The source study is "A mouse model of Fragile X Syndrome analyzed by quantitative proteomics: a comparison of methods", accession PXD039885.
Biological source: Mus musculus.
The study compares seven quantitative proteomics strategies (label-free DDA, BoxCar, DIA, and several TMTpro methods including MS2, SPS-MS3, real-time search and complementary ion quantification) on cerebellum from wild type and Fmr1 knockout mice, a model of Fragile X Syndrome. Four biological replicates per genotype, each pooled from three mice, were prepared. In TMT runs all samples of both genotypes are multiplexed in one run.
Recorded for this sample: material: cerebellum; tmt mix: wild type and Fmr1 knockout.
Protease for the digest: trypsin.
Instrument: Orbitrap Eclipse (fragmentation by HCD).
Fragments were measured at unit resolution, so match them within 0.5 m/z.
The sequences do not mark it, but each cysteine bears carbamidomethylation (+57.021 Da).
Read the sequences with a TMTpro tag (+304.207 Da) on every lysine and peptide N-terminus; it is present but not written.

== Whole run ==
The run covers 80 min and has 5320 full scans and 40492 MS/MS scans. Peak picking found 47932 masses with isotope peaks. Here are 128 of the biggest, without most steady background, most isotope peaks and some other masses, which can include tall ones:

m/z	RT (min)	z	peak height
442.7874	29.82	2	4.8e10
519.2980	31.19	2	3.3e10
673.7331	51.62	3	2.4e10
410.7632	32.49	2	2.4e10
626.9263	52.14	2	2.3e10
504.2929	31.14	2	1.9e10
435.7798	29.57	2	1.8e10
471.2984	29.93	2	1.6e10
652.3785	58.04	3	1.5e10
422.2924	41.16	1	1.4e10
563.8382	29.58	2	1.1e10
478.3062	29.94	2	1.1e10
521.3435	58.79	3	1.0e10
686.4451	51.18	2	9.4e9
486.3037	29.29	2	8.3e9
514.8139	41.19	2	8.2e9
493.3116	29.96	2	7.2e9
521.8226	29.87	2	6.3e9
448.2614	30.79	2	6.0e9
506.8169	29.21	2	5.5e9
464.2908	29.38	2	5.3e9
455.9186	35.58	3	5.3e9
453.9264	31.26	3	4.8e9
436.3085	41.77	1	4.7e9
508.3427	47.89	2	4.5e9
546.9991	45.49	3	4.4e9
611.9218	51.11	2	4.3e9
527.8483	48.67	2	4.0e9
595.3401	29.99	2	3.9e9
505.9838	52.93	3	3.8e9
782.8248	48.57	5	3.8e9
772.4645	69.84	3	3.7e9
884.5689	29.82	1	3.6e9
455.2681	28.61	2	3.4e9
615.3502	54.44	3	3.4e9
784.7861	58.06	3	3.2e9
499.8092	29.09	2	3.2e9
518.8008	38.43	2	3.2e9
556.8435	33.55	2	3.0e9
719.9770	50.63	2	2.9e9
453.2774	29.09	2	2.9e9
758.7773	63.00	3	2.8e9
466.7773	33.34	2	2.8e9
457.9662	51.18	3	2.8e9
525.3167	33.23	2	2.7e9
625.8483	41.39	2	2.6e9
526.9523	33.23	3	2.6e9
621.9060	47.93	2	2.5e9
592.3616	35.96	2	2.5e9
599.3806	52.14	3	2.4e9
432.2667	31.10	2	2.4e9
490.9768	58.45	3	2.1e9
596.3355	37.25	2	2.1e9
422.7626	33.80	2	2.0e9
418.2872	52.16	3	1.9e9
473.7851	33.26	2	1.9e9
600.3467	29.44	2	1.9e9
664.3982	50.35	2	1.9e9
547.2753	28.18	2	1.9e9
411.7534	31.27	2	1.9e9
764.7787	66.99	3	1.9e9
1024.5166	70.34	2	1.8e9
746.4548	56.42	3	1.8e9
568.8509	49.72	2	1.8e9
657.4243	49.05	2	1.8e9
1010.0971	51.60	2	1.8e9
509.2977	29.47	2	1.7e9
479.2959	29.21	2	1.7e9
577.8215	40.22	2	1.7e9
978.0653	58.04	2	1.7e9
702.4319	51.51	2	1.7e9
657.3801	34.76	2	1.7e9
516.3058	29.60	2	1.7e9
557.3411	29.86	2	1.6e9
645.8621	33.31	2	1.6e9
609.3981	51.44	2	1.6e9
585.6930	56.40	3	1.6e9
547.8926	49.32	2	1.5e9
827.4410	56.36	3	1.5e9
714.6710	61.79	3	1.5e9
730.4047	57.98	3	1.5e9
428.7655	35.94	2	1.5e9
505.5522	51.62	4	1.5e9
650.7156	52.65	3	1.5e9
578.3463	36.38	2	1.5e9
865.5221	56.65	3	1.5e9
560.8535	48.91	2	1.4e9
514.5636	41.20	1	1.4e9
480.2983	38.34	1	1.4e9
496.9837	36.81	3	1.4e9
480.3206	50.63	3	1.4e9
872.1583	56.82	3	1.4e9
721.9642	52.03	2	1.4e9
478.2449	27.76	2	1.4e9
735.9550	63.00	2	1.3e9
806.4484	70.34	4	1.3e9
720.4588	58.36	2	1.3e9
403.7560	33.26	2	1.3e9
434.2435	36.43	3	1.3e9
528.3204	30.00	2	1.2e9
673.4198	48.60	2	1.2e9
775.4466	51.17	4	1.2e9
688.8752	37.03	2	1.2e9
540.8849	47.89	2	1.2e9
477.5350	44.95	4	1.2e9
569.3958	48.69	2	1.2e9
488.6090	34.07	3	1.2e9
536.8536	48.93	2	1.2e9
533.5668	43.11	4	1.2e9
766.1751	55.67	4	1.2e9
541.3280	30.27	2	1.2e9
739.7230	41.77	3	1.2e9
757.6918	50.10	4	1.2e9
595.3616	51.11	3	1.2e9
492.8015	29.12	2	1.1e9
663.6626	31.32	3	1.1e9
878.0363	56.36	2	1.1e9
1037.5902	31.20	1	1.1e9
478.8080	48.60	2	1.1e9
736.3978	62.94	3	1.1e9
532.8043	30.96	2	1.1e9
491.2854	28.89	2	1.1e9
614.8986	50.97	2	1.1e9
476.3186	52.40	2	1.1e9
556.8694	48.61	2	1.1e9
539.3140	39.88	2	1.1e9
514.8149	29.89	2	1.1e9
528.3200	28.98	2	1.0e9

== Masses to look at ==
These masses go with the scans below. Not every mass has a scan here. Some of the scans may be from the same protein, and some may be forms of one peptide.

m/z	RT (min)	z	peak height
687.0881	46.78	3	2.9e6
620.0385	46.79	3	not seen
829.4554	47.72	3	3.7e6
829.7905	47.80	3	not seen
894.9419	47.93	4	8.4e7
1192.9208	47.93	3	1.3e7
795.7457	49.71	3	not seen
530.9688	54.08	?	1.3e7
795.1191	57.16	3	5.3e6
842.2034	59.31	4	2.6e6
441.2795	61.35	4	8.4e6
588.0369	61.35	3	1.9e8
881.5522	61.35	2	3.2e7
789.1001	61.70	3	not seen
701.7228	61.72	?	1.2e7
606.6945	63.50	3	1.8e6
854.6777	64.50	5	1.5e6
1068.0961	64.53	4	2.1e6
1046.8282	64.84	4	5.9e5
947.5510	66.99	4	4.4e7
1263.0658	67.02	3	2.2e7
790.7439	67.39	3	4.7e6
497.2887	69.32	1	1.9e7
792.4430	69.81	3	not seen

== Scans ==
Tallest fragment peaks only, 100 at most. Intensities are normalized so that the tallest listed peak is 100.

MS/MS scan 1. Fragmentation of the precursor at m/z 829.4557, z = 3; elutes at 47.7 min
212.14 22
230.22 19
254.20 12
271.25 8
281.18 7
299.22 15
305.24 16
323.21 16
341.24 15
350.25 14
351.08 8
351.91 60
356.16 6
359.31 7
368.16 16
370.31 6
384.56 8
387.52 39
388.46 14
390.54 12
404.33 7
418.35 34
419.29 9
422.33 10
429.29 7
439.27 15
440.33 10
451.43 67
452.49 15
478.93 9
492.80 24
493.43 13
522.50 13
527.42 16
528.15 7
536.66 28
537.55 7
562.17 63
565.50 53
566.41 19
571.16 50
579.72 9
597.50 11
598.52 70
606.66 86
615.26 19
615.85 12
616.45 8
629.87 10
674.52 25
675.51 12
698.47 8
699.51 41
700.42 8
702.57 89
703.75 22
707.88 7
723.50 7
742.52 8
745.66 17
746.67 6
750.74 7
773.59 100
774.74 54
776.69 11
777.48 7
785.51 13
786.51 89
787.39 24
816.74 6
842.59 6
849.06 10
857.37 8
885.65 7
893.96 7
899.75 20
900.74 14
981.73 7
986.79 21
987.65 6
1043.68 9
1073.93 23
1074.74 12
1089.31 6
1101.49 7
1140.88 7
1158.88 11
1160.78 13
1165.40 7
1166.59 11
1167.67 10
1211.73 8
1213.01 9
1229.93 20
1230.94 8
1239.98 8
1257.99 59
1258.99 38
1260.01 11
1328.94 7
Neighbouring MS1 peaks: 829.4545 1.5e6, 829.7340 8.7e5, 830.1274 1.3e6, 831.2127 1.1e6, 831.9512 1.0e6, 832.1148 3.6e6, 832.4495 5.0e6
Ranking:
#1 IFHAPNSSAPSSSLSTFK (0.99)
Source protein: Activity-dependent neuroprotector homeobox protein (Adnp, Q9Z103)
Assignments: 451.43 (y(1)); 598.52 (y(2)); 699.51 (y(3)); 786.51 (y(4)); 899.75 (y(5)); 986.79 (y(6)); 1073.93 (y(7)); 1160.78 (y(8)); 1257.99 (y(9)); 1328.94 (y(10)); 418.35 (b(1)); 565.50 (b(2)); 702.57 (b(3)); 351.91 (b(3)++); 773.59 (b(4)); 387.52 (b(4)++); 536.66 (b(7)++); 1158.88 (b(8)); 1229.93 (b(9)); 1140.88 (b(8)-H2O); 1211.73 (b(9)-H2O); 606.66 (b(9)-H2O++); 885.65 (b(15)-H2O++); 390.54 (a(1)); 674.52 (a(3)); 419.29 (b(1) isotope); 452.49 (y(1) isotope); 566.41 (b(2) isotope); 700.42 (y(3) isotope); 703.75 (b(3) isotope); 774.74 (b(4) isotope); 787.39 (y(4) isotope); 900.74 (y(5) isotope); 987.65 (y(6) isotope); 1074.74 (y(7) isotope); 1230.94 (b(9) isotope); 1258.99 (y(9) isotope)

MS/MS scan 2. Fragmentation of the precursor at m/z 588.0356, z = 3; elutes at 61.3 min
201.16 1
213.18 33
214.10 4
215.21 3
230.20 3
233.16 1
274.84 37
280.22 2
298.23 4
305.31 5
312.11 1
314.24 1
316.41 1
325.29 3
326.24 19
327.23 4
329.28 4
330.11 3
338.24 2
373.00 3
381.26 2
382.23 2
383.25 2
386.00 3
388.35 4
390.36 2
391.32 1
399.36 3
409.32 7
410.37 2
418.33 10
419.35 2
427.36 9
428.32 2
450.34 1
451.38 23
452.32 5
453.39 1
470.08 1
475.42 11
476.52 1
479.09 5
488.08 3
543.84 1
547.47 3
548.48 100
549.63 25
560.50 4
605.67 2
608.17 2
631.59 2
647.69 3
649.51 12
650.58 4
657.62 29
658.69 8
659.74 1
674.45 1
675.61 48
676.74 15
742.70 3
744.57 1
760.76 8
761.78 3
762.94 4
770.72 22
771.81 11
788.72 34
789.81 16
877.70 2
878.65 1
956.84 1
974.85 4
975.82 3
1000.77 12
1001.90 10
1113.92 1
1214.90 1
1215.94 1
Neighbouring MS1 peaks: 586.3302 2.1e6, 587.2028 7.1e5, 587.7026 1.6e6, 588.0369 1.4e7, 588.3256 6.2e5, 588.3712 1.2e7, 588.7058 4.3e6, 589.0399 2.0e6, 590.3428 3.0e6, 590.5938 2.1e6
Ranking:
#1 LGLSIPDLTPK (0.99)
Source protein: Transmembrane protein 65 (Tmem65, Q4VAE3)
Assignments: 451.38 (y(1)); 548.48 (y(2)); 274.84 (y(2)++); 649.51 (y(3)); 325.29 (y(3)++); 877.70 (y(5)); 488.08 (y(6)++); 418.33 (b(1)); 475.42 (b(2)); 675.61 (b(4)); 788.72 (b(5)); 1000.77 (b(7)); 386.00 (b(5)-H2O++); 390.36 (a(1)); 560.50 (a(3)); 419.35 (b(1) isotope); 452.32 (y(1) isotope); 476.52 (b(2) isotope); 549.63 (y(2) isotope); 650.58 (y(3) isotope); 676.74 (b(4) isotope); 789.81 (b(5) isotope); 878.65 (y(5) isotope); 1001.90 (b(7) isotope)

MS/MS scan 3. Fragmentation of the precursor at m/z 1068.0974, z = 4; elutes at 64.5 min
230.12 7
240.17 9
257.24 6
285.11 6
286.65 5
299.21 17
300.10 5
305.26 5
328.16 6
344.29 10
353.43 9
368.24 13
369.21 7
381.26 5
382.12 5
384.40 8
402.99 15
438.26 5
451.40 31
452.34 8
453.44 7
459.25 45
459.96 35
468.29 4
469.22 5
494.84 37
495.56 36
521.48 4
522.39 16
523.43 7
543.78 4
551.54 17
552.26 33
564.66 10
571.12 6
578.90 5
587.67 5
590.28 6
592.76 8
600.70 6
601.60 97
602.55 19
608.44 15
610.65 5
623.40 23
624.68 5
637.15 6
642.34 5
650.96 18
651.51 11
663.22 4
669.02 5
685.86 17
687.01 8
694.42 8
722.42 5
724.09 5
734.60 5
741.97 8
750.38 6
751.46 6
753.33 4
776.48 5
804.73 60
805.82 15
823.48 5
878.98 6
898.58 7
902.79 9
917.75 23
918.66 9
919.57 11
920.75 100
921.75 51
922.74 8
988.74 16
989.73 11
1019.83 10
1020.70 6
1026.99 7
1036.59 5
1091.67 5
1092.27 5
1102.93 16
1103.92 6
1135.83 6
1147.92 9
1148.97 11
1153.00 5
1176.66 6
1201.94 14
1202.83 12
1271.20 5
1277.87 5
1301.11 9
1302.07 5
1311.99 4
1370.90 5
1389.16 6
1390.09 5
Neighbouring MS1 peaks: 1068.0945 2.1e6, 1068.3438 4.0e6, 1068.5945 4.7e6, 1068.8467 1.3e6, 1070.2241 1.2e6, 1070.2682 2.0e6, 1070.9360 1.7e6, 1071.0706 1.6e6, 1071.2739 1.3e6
Ranking:
#1 DSTPVIANVVSLASAPAAQPTANTNSVLQGAVPTVTAK (0.90)
Source protein: Zinc finger MYM-type protein 4 (Zmym4, A2A791)
Assignments: 451.40 (y(1)); 522.39 (y(2)); 623.40 (y(3)); 920.75 (y(6)); 1019.83 (y(7)); 1147.92 (y(9)); 1389.16 (y(11)); 608.44 (b(3)); 804.73 (b(5)); 402.99 (b(5)++); 917.75 (b(6)); 988.74 (b(7)); 1102.93 (b(8)); 552.26 (b(8)++); 1201.94 (b(9)); 601.60 (b(9)++); 1301.11 (b(10)); 902.79 (y(6)-H2O); 452.34 (y(1) isotope); 523.43 (y(2) isotope); 805.82 (b(5) isotope); 918.66 (b(6) isotope); 921.75 (y(6) isotope); 989.73 (b(7) isotope); 1020.70 (y(7) isotope); 1103.92 (b(8) isotope); 1202.83 (b(9) isotope); 1302.07 (b(10) isotope); 1390.09 (y(11) isotope)

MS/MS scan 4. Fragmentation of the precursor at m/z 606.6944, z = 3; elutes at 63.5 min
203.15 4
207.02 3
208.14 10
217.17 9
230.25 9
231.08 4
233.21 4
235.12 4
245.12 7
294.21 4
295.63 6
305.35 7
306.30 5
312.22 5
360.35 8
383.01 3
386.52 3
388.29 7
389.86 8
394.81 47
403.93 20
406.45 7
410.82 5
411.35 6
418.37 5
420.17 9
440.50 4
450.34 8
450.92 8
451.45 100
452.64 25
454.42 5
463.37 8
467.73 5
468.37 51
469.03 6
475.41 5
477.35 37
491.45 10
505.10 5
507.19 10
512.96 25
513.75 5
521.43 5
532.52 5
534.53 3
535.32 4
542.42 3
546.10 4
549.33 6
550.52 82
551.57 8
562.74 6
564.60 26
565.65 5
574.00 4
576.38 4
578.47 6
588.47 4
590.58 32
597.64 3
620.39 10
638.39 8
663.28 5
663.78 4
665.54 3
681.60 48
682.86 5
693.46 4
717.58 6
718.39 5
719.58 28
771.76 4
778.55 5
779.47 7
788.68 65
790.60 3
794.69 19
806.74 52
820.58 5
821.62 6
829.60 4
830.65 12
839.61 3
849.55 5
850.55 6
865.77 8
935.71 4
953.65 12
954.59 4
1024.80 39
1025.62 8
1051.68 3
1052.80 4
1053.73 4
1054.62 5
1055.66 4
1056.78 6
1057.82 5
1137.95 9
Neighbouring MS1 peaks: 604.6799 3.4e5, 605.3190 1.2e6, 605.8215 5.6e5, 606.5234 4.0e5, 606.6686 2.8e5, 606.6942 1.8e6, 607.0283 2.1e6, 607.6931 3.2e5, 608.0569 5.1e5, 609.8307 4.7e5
Ranking:
#1 TAIESFALMVK (0.99)
Source protein: Guanine nucleotide exchange factor DBS (Mcf2l, Q64096)
Assignments: 451.45 (y(1)); 550.52 (y(2)); 681.60 (y(3)); 794.69 (y(4)); 865.77 (y(5)); 507.19 (y(6)++); 406.45 (b(1)); 590.58 (b(3)); 719.58 (b(4)); 806.74 (b(5)); 403.93 (b(5)++); 953.65 (b(6)); 1024.80 (b(7)); 512.96 (b(7)++); 532.52 (y(2)-H2O); 394.81 (b(5)-H2O++); 468.37 (b(6)-H2O++); 477.35 (b(2) or b(6)++); 452.64 (y(1) isotope); 551.57 (y(2) isotope); 954.59 (b(6) isotope); 1025.62 (b(7) isotope)

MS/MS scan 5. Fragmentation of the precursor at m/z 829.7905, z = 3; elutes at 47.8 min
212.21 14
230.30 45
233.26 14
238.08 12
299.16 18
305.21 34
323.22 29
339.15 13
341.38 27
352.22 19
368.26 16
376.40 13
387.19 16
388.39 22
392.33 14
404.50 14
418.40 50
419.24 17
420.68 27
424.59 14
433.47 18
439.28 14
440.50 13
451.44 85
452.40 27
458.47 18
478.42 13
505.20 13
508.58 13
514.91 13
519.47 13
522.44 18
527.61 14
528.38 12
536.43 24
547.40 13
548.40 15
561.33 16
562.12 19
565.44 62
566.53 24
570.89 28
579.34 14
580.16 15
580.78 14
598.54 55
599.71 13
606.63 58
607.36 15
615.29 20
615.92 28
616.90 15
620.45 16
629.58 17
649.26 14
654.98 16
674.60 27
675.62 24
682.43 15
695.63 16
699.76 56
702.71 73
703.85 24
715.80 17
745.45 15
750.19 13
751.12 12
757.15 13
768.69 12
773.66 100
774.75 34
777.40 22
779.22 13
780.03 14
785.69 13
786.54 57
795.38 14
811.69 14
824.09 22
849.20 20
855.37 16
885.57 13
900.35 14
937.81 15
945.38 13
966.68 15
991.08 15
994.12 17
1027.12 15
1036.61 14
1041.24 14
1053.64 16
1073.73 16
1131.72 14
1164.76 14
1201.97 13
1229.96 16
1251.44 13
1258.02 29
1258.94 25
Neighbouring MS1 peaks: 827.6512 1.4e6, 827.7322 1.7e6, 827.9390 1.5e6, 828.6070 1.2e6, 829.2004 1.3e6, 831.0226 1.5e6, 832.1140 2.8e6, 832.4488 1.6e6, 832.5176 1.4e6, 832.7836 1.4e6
Ranking:
#1 IFHAPNSSAPSSSLSTFK via the M+1 peak (0.99)
Source protein: Activity-dependent neuroprotector homeobox protein (Adnp, Q9Z103)
Assignments: 451.44 (y(1)); 598.54 (y(2)); 699.76 (y(3)); 786.54 (y(4)); 1073.73 (y(7)); 629.58 (y(9)++); 418.40 (b(1)); 565.44 (b(2)); 702.71 (b(3)); 773.66 (b(4)); 580.16 (b(8)++); 945.38 (b(16)++); 433.47 (y(1)-H2O); 966.68 (b(6)-H2O); 606.63 (b(9)-H2O++); 674.60 (a(3)); 419.24 (b(1) isotope); 452.40 (y(1) isotope); 566.53 (b(2) isotope); 599.71 (y(2) isotope); 703.85 (b(3) isotope); 774.75 (b(4) isotope)

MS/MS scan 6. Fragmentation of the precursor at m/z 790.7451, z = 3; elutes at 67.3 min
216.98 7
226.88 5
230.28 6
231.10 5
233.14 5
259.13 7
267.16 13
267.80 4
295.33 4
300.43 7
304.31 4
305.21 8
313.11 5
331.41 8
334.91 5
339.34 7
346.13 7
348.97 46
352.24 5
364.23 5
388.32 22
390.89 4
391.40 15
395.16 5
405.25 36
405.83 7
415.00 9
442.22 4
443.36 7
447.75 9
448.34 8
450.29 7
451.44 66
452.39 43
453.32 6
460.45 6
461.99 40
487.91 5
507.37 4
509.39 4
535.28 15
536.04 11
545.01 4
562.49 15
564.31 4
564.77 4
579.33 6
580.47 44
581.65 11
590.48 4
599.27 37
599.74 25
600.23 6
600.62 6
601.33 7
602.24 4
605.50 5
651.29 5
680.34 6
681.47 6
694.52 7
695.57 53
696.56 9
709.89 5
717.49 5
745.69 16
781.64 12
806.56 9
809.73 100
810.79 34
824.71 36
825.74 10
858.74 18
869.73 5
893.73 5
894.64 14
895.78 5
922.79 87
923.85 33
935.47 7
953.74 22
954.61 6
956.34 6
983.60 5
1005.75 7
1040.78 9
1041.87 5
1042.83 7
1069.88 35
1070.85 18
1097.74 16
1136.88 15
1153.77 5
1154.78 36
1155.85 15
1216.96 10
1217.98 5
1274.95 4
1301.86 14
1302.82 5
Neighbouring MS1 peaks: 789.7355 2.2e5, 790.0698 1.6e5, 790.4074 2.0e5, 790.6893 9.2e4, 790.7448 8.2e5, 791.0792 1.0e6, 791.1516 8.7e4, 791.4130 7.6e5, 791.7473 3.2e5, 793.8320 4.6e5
Ranking:
#1 M[Oxidation]FPLIFFGGSEEDEK (0.99)
Source protein: Transmembrane protein 65 (Tmem65, Q4VAE3)
Assignments: 451.44 (y(1)); 580.47 (y(2)); 695.57 (y(3)); 824.71 (y(4)); 953.74 (y(5)); 1040.78 (y(6)); 1097.74 (y(7)); 1154.78 (y(8)); 1301.86 (y(9)); 809.73 (b(4)); 922.79 (b(5)); 461.99 (b(5)++); 1069.88 (b(6)); 1216.96 (b(7)); 562.49 (y(2)-H2O); 806.56 (y(4)-H2O); 781.64 (y(11)++ or a(4)); 581.65 (y(2) isotope); 810.79 (b(4) isotope); 825.74 (y(4) isotope); 923.85 (b(5) isotope); 954.61 (y(5) isotope); 1041.87 (y(6) isotope); 1070.85 (b(6) isotope); 1155.85 (y(8) isotope); 1217.98 (b(7) isotope); 1302.82 (y(9) isotope)

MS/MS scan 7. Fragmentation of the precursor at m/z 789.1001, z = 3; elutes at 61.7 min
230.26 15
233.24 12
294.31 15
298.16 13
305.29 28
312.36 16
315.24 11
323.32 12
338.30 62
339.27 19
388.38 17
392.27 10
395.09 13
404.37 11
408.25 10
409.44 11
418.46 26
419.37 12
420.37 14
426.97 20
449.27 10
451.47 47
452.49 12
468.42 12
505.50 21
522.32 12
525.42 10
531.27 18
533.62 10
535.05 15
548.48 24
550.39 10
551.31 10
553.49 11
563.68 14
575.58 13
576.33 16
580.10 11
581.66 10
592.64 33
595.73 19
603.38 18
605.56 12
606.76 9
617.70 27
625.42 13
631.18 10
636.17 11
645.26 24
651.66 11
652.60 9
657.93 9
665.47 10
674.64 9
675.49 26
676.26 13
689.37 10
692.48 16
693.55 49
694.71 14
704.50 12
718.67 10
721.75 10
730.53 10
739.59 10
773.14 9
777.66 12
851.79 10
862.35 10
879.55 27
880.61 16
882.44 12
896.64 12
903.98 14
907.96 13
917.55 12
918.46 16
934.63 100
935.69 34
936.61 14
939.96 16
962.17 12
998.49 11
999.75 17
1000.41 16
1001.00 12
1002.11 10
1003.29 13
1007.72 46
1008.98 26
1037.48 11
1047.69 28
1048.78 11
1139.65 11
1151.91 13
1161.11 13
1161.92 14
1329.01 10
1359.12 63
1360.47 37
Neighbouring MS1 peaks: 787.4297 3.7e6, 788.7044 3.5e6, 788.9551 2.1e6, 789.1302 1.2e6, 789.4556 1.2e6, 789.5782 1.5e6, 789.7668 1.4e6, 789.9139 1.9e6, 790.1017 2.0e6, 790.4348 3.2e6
Ranking:
#1 SLSTWQPTLLPNNTVFSR (0.99)
Source protein: Zinc finger MYM-type protein 3 (Zmym3, Q9JLM4)
Assignments: 409.44 (y(3)); 934.63 (y(8)); 1047.69 (y(9)); 505.50 (b(2)); 592.64 (b(3)); 693.55 (b(4)); 1007.72 (b(6)); 917.55 (y(8)-NH3); 694.71 (b(4) isotope); 935.69 (y(8) isotope); 1048.78 (y(9) isotope)

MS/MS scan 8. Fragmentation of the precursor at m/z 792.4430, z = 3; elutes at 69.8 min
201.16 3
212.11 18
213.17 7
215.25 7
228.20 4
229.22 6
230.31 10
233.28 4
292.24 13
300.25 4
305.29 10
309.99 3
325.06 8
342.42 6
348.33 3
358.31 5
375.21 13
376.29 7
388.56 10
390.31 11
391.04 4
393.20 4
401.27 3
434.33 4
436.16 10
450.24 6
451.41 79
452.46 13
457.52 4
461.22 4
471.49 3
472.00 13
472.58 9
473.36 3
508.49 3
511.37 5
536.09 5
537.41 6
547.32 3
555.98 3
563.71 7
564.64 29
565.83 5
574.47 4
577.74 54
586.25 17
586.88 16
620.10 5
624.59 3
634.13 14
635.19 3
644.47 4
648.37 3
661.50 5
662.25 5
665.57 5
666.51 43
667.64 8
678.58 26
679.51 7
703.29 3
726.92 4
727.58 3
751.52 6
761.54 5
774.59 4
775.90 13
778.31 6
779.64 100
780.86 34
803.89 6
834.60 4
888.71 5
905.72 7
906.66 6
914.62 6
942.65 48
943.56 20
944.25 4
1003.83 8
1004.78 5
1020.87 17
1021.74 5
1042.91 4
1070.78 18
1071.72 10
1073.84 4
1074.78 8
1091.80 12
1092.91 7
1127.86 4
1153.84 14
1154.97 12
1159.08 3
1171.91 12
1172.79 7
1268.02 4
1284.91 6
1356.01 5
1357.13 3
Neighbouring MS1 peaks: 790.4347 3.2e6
Ranking:
#1 MTELYQTLADLNNIK (0.99)
Source protein: Dystrophin-related protein 2 (Drp2, Q05AA6)
Assignments: 451.41 (y(1)); 564.64 (y(2)); 678.58 (y(3)); 905.72 (y(5)); 1020.87 (y(6)); 1091.80 (y(7)); 666.51 (b(3)); 779.64 (b(4)); 942.65 (b(5)); 472.00 (b(5)++); 1070.78 (b(6)); 1171.91 (b(7)); 586.25 (b(7)++); 1284.91 (b(8)); 1356.01 (b(9)); 1074.78 (y(7)-NH3); 761.54 (b(4)-H2O); 1153.84 (b(7)-H2O); 577.74 (b(7)-H2O++); 634.13 (b(8)-H2O++); 452.46 (y(1) isotope); 565.83 (y(2) isotope); 667.64 (b(3) isotope); 679.51 (y(3) isotope); 943.56 (b(5) isotope); 1021.74 (y(6) isotope); 1071.72 (b(6) isotope); 1092.91 (y(7) isotope); 1154.97 (b(7)-H2O isotope); 1172.79 (b(7) isotope); 1357.13 (b(9) isotope)

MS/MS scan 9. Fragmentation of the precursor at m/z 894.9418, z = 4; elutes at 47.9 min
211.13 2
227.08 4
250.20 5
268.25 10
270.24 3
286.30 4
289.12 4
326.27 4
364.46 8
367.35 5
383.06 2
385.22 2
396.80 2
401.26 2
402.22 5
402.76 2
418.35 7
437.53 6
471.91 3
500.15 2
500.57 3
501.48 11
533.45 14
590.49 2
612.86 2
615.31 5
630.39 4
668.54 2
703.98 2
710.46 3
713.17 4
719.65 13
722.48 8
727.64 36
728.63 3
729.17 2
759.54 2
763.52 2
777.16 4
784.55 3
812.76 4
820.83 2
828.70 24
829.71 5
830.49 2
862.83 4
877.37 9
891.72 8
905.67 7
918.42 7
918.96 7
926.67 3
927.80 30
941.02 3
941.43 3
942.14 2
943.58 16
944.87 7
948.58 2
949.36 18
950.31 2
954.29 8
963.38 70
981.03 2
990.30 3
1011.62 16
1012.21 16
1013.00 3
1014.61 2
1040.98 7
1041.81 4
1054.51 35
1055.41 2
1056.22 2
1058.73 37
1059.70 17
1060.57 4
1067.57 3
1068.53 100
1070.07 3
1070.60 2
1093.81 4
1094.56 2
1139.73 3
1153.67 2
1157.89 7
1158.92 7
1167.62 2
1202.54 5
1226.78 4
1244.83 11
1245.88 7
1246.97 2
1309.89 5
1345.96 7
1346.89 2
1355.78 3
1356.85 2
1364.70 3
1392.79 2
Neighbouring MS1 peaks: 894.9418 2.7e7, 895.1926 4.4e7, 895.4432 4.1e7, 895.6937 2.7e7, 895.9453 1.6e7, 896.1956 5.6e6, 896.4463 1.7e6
Ranking:
#1 LDGETASDSESRAETAPLPTSVDDTPEVLNR (0.99)
Source protein: Phosphatidate cytidylyltransferase 2 (Cds2, Q99L43)
Assignments: 501.48 (y(4)); 727.64 (y(6)); 364.46 (y(6)++); 828.70 (y(7)); 943.58 (y(8)); 1058.73 (y(9)); 1157.89 (y(10)); 1244.83 (y(11)); 1345.96 (y(12)); 862.83 (y(16)++); 533.45 (b(2)); 719.65 (b(4)); 891.72 (b(6)); 1093.81 (b(8)); 1309.89 (b(10)); 877.37 (b(14)++); 927.80 (b(15)++); 963.38 (b(16)++); 1011.62 (b(17)++); 926.67 (y(8)-NH3); 1139.73 (y(10)-H2O); 1226.78 (y(11)-H2O); 954.29 (b(16)-H2O++); 728.63 (y(6) isotope); 829.71 (y(7) isotope); 1059.70 (y(9) isotope); 1245.88 (y(11) isotope); 1346.89 (y(12) isotope)

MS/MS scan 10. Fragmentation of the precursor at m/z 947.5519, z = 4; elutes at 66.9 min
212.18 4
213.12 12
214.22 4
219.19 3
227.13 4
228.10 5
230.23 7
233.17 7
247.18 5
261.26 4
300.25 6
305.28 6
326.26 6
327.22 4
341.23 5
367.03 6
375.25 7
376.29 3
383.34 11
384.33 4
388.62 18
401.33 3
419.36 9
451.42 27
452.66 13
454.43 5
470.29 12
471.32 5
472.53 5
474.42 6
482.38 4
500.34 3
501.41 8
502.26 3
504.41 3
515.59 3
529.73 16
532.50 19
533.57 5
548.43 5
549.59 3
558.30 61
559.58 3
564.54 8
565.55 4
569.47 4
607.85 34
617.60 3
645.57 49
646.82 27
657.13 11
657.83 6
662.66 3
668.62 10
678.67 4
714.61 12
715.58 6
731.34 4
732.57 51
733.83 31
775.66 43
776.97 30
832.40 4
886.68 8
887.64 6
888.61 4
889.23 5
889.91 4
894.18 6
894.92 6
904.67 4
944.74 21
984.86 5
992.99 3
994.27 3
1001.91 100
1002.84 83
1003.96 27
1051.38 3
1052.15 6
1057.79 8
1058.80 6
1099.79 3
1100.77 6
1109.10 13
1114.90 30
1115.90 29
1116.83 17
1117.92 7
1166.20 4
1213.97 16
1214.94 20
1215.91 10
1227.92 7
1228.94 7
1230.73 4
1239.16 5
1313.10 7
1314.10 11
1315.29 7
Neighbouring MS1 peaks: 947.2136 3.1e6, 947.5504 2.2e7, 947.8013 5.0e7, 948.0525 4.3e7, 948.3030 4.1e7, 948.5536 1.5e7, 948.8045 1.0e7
Ranking:
#1 NLISPDLGVVFLNVPENLKDPEPNIK (0.99)
Source protein: Microtubule-associated protein 1B (Map1b, P14873)
Assignments: 451.42 (y(1)); 564.54 (y(2)); 678.67 (y(3)); 775.66 (y(4)); 388.62 (y(4)++); 904.67 (y(5)); 501.41 (y(6)++); 1116.83 (y(7)); 1051.38 (y(13)++); 776.97 (y(15)+++); 419.36 (b(1)); 532.50 (b(2)); 645.57 (b(3)); 732.57 (b(4)); 944.74 (b(6)); 1057.79 (b(7)); 529.73 (b(7)++); 1114.90 (b(8)); 1213.97 (b(9)); 657.13 (b(10)++); 886.68 (y(5)-H2O); 714.61 (b(4)-H2O); 617.60 (a(3)); 1001.91 (y(12)++ or y(6)); 533.57 (b(2) isotope); 1058.80 (b(7) isotope); 1117.92 (y(7) isotope)

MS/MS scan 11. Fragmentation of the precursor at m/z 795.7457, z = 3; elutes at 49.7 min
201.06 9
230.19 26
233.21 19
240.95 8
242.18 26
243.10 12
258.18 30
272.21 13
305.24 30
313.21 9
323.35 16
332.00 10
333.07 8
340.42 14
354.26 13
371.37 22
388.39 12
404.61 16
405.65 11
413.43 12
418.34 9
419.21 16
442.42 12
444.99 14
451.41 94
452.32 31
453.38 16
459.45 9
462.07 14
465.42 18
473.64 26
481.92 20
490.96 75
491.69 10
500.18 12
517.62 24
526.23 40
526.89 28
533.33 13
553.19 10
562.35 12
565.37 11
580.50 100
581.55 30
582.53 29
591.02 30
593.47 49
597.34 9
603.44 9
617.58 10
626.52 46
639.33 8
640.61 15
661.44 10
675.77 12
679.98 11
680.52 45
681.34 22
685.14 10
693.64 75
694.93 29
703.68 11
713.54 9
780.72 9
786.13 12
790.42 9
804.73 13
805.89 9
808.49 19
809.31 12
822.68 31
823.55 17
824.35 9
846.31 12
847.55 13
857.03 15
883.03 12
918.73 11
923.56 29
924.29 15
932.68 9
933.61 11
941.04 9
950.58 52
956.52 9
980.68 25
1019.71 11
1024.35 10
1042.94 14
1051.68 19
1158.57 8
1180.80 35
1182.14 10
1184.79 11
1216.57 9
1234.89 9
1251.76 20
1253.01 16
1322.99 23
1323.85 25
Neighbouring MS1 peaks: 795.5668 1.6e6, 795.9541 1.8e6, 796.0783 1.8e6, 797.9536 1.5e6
Ranking:
#1 CQSQDGAEAALQEIEK (0.99)
Source protein: Guanine nucleotide exchange factor DBS (Mcf2l, Q64096)
Assignments: 451.41 (y(1)); 580.50 (y(2)); 693.64 (y(3)); 822.68 (y(4)); 950.58 (y(5)); 603.44 (y(8)++); 703.68 (y(10)++); 465.42 (b(1)); 593.47 (b(2)); 680.52 (b(3)); 808.49 (b(4)); 923.56 (b(5)); 980.68 (b(6)); 490.96 (b(6)++); 1051.68 (b(7)); 1180.80 (b(8)); 591.02 (b(8)++); 1251.76 (b(9)); 626.52 (b(9)++); 932.68 (y(5)-H2O); 452.32 (y(1) isotope); 581.55 (y(2) isotope); 681.34 (b(3) isotope); 809.31 (b(4) isotope); 823.55 (y(4) isotope)

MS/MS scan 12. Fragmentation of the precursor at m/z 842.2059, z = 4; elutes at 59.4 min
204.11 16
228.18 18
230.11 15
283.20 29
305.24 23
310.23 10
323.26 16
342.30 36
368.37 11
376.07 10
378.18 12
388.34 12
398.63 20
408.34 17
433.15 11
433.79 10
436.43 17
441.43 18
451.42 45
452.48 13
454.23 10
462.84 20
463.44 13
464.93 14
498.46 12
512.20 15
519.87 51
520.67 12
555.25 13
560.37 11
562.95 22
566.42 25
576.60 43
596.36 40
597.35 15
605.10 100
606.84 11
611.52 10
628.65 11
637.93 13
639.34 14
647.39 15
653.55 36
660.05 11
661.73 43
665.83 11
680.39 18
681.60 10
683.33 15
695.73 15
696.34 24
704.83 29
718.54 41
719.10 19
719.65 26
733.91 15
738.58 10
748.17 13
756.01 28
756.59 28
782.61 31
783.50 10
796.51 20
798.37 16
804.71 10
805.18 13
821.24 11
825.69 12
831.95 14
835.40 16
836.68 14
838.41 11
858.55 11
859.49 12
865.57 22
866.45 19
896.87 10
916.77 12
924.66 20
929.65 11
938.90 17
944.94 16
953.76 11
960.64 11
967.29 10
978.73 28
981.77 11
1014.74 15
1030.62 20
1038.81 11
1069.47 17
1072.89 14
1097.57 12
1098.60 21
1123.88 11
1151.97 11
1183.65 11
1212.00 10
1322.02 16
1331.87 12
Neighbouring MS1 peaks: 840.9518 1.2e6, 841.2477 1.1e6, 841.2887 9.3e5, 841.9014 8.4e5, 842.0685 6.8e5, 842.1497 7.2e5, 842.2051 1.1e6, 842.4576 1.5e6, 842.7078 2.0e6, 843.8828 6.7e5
Ranking: none found

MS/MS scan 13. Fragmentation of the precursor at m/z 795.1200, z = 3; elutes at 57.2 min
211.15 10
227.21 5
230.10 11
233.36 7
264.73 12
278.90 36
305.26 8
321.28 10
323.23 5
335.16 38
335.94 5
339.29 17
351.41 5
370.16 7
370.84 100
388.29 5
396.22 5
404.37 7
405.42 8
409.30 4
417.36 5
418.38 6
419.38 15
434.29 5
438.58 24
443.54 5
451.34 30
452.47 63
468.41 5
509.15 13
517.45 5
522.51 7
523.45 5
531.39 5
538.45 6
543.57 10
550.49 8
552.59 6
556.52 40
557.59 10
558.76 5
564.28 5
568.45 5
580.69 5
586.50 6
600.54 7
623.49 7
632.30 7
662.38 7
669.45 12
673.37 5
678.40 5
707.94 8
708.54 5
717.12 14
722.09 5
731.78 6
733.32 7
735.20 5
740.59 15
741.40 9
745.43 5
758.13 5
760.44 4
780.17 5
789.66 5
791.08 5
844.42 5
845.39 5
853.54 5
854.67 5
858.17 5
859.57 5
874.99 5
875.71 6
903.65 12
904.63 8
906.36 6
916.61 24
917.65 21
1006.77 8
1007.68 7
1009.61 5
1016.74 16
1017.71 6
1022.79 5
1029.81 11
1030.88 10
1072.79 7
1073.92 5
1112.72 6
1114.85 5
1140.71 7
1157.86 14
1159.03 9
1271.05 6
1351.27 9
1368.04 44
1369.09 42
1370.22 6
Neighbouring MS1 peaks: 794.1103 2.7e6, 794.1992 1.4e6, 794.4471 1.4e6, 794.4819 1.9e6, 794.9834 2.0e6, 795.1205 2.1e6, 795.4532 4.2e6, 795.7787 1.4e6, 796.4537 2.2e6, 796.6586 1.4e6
Ranking:
#1 NHIAYIPIQIGNLTNLER (0.99)
Source protein: Volume-regulated anion channel subunit LRRC8A (Lrrc8a, Q80WG5)
Assignments: 417.36 (y(3)); 531.39 (y(4)); 859.57 (y(7)); 916.61 (y(8)); 1029.81 (y(9)); 1157.86 (y(10)); 1368.04 (y(12)); 858.17 (y(15)++); 419.38 (b(1)); 556.52 (b(2)); 278.90 (b(2)++); 669.45 (b(3)); 335.16 (b(3)++); 740.59 (b(4)); 370.84 (b(4)++); 903.65 (b(5)); 452.47 (b(5)++); 1016.74 (b(6)); 509.15 (b(6)++); 538.45 (b(2)-H2O); 741.40 (b(4) isotope); 904.63 (b(5) isotope); 1017.71 (b(6) isotope); 1159.03 (y(10) isotope); 1369.09 (y(12) isotope)

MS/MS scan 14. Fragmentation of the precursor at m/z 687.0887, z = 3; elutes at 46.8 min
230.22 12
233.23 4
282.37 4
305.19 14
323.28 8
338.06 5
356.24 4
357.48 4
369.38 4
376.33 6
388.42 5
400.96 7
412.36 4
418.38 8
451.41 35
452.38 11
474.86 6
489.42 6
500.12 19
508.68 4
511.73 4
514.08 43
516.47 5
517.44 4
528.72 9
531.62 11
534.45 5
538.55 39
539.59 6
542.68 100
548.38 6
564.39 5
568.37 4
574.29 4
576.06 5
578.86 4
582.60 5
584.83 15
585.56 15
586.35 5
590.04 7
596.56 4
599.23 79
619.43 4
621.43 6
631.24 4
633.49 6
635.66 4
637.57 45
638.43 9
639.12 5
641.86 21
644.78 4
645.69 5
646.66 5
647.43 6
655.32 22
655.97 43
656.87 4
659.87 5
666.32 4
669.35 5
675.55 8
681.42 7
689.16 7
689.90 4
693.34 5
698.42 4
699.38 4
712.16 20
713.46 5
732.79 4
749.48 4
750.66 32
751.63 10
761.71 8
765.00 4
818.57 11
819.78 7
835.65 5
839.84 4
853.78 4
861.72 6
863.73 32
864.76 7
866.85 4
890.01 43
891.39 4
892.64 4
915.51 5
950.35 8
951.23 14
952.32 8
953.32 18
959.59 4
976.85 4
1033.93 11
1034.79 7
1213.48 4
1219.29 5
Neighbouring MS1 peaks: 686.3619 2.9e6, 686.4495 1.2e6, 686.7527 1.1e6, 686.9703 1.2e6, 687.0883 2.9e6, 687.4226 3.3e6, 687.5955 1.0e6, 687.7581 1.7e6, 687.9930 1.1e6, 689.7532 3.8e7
Ranking:
#1 LAQGSGAHGLLIVSK (0.99)
Source protein: Signal peptide peptidase-like 2B (Sppl2b, Q3TD49)
Assignments: 451.41 (y(1)); 538.55 (y(2)); 637.57 (y(3)); 750.66 (y(4)); 863.73 (y(5)); 976.85 (y(6)); 1033.93 (y(7)); 418.38 (b(1)); 489.42 (b(2)); 818.57 (b(6)); 514.08 (b(8)++); 542.68 (b(9)++); 599.23 (b(10)++); 655.32 (b(11)++); 712.16 (b(12)++); 452.38 (y(1) isotope); 539.59 (y(2) isotope); 638.43 (y(3) isotope); 751.63 (y(4) isotope); 864.76 (y(5) isotope); 1034.79 (y(7) isotope)

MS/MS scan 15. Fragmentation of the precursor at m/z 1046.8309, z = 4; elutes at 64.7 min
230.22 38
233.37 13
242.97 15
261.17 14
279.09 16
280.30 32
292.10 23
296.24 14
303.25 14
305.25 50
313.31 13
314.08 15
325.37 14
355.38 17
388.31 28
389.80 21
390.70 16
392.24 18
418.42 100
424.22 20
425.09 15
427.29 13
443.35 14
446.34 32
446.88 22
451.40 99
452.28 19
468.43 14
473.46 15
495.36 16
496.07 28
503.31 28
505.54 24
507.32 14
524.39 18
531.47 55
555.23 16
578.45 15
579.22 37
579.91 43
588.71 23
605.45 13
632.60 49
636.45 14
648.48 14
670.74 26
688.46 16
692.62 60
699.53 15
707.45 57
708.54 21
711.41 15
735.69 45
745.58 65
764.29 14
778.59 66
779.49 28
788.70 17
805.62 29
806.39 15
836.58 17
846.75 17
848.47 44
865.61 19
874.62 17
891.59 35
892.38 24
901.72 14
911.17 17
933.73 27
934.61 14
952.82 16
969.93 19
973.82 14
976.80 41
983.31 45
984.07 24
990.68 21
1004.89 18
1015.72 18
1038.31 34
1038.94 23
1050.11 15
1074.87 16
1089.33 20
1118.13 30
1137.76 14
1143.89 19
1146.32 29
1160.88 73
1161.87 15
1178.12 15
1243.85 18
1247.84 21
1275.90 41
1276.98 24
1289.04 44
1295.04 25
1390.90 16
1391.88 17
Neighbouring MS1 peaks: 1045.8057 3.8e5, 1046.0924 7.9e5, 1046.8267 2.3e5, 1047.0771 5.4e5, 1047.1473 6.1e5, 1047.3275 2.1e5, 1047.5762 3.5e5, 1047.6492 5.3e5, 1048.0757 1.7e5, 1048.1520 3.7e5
Ranking: none found

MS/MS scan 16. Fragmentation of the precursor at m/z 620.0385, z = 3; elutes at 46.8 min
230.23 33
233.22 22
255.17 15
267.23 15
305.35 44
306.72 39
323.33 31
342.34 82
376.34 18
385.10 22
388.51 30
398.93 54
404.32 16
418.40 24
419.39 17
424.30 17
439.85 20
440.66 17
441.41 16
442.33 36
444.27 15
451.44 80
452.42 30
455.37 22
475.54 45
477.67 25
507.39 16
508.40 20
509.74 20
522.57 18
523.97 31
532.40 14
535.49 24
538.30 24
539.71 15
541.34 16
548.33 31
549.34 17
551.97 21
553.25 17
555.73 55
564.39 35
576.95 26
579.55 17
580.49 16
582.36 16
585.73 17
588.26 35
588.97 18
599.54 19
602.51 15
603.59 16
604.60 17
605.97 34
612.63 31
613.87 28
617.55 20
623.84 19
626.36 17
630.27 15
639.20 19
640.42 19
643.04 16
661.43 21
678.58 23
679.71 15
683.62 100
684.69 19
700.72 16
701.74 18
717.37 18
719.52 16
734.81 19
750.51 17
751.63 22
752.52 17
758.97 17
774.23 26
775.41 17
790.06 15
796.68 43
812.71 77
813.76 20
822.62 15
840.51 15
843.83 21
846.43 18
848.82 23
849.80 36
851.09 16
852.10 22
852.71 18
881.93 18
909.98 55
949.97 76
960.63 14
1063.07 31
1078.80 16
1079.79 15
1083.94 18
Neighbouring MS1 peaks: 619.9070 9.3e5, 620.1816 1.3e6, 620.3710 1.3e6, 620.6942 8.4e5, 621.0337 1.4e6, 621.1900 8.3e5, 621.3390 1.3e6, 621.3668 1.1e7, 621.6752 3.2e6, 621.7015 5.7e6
Ranking:
#1 HLGALLHEAIQVPR (0.95)
Source protein: Dystrophin-related protein 2 (Drp2, Q05AA6)
Assignments: 812.71 (y(7)); 949.97 (y(8)); 475.54 (y(8)++); 1063.07 (y(9)); 442.33 (b(1)); 555.73 (b(2)); 796.68 (b(5)); 398.93 (b(5)++); 909.98 (b(6)); 523.97 (b(7)++); 342.34 (b(4)++ or y(6)++); 612.63 (y(5) or b(3)); 683.62 (y(6) or b(4)); 813.76 (y(7) isotope)

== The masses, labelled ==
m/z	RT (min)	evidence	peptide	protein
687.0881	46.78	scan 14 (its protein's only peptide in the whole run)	LAQGSGAHGLLIVSK	Sppl2b (rests on one peptide)
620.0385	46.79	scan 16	HLGALLHEAIQVPR	Drp2
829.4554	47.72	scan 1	IFHAPNSSAPSSSLSTFK	Adnp
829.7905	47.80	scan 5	IFHAPNSSAPSSSLSTFK via the M+1 peak	Adnp
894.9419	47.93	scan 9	LDGETASDSESRAETAPLPTSVDDTPEVLNR	Cds2
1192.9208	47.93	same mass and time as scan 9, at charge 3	LDGETASDSESRAETAPLPTSVDDTPEVLNR	Cds2
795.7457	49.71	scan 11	CQSQDGAEAALQEIEK	Mcf2l
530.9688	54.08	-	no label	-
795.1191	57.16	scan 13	NHIAYIPIQIGNLTNLER	Lrrc8a
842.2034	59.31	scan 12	no label	-
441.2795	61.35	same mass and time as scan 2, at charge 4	LGLSIPDLTPK	Tmem65
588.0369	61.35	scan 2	LGLSIPDLTPK	Tmem65
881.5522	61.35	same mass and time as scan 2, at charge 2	LGLSIPDLTPK	Tmem65
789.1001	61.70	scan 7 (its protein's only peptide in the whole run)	SLSTWQPTLLPNNTVFSR	Zmym3 (rests on one peptide)
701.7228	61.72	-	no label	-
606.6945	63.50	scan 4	TAIESFALMVK	Mcf2l
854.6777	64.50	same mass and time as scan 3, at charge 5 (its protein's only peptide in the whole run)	DSTPVIANVVSLASAPAAQPTANTNSVLQGAVPTVTAK	Zmym4 (rests on one peptide)
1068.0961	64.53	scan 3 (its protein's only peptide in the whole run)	DSTPVIANVVSLASAPAAQPTANTNSVLQGAVPTVTAK	Zmym4 (rests on one peptide)
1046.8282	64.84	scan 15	no label	-
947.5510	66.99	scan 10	NLISPDLGVVFLNVPENLKDPEPNIK	Map1b
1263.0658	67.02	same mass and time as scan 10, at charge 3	NLISPDLGVVFLNVPENLKDPEPNIK	Map1b
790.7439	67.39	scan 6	M[Oxidation]FPLIFFGGSEEDEK	Tmem65
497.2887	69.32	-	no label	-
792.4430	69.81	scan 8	MTELYQTLADLNNIK	Drp2

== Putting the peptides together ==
- Scans 2 and 6: 2 peptides of Transmembrane protein 65 (Tmem65, Q4VAE3). These scans cover residues 178-188 and 215-229 of its 234 residues.
- Scans 4 and 11: 2 peptides of Guanine nucleotide exchange factor DBS (Mcf2l, Q64096). These scans cover residues 232-242 and 486-501 of its 1149 residues.
- Scans 8 and 16: 2 peptides of Dystrophin-related protein 2 (Drp2, Q05AA6). These scans cover residues 385-399 and 530-543 of its 957 residues.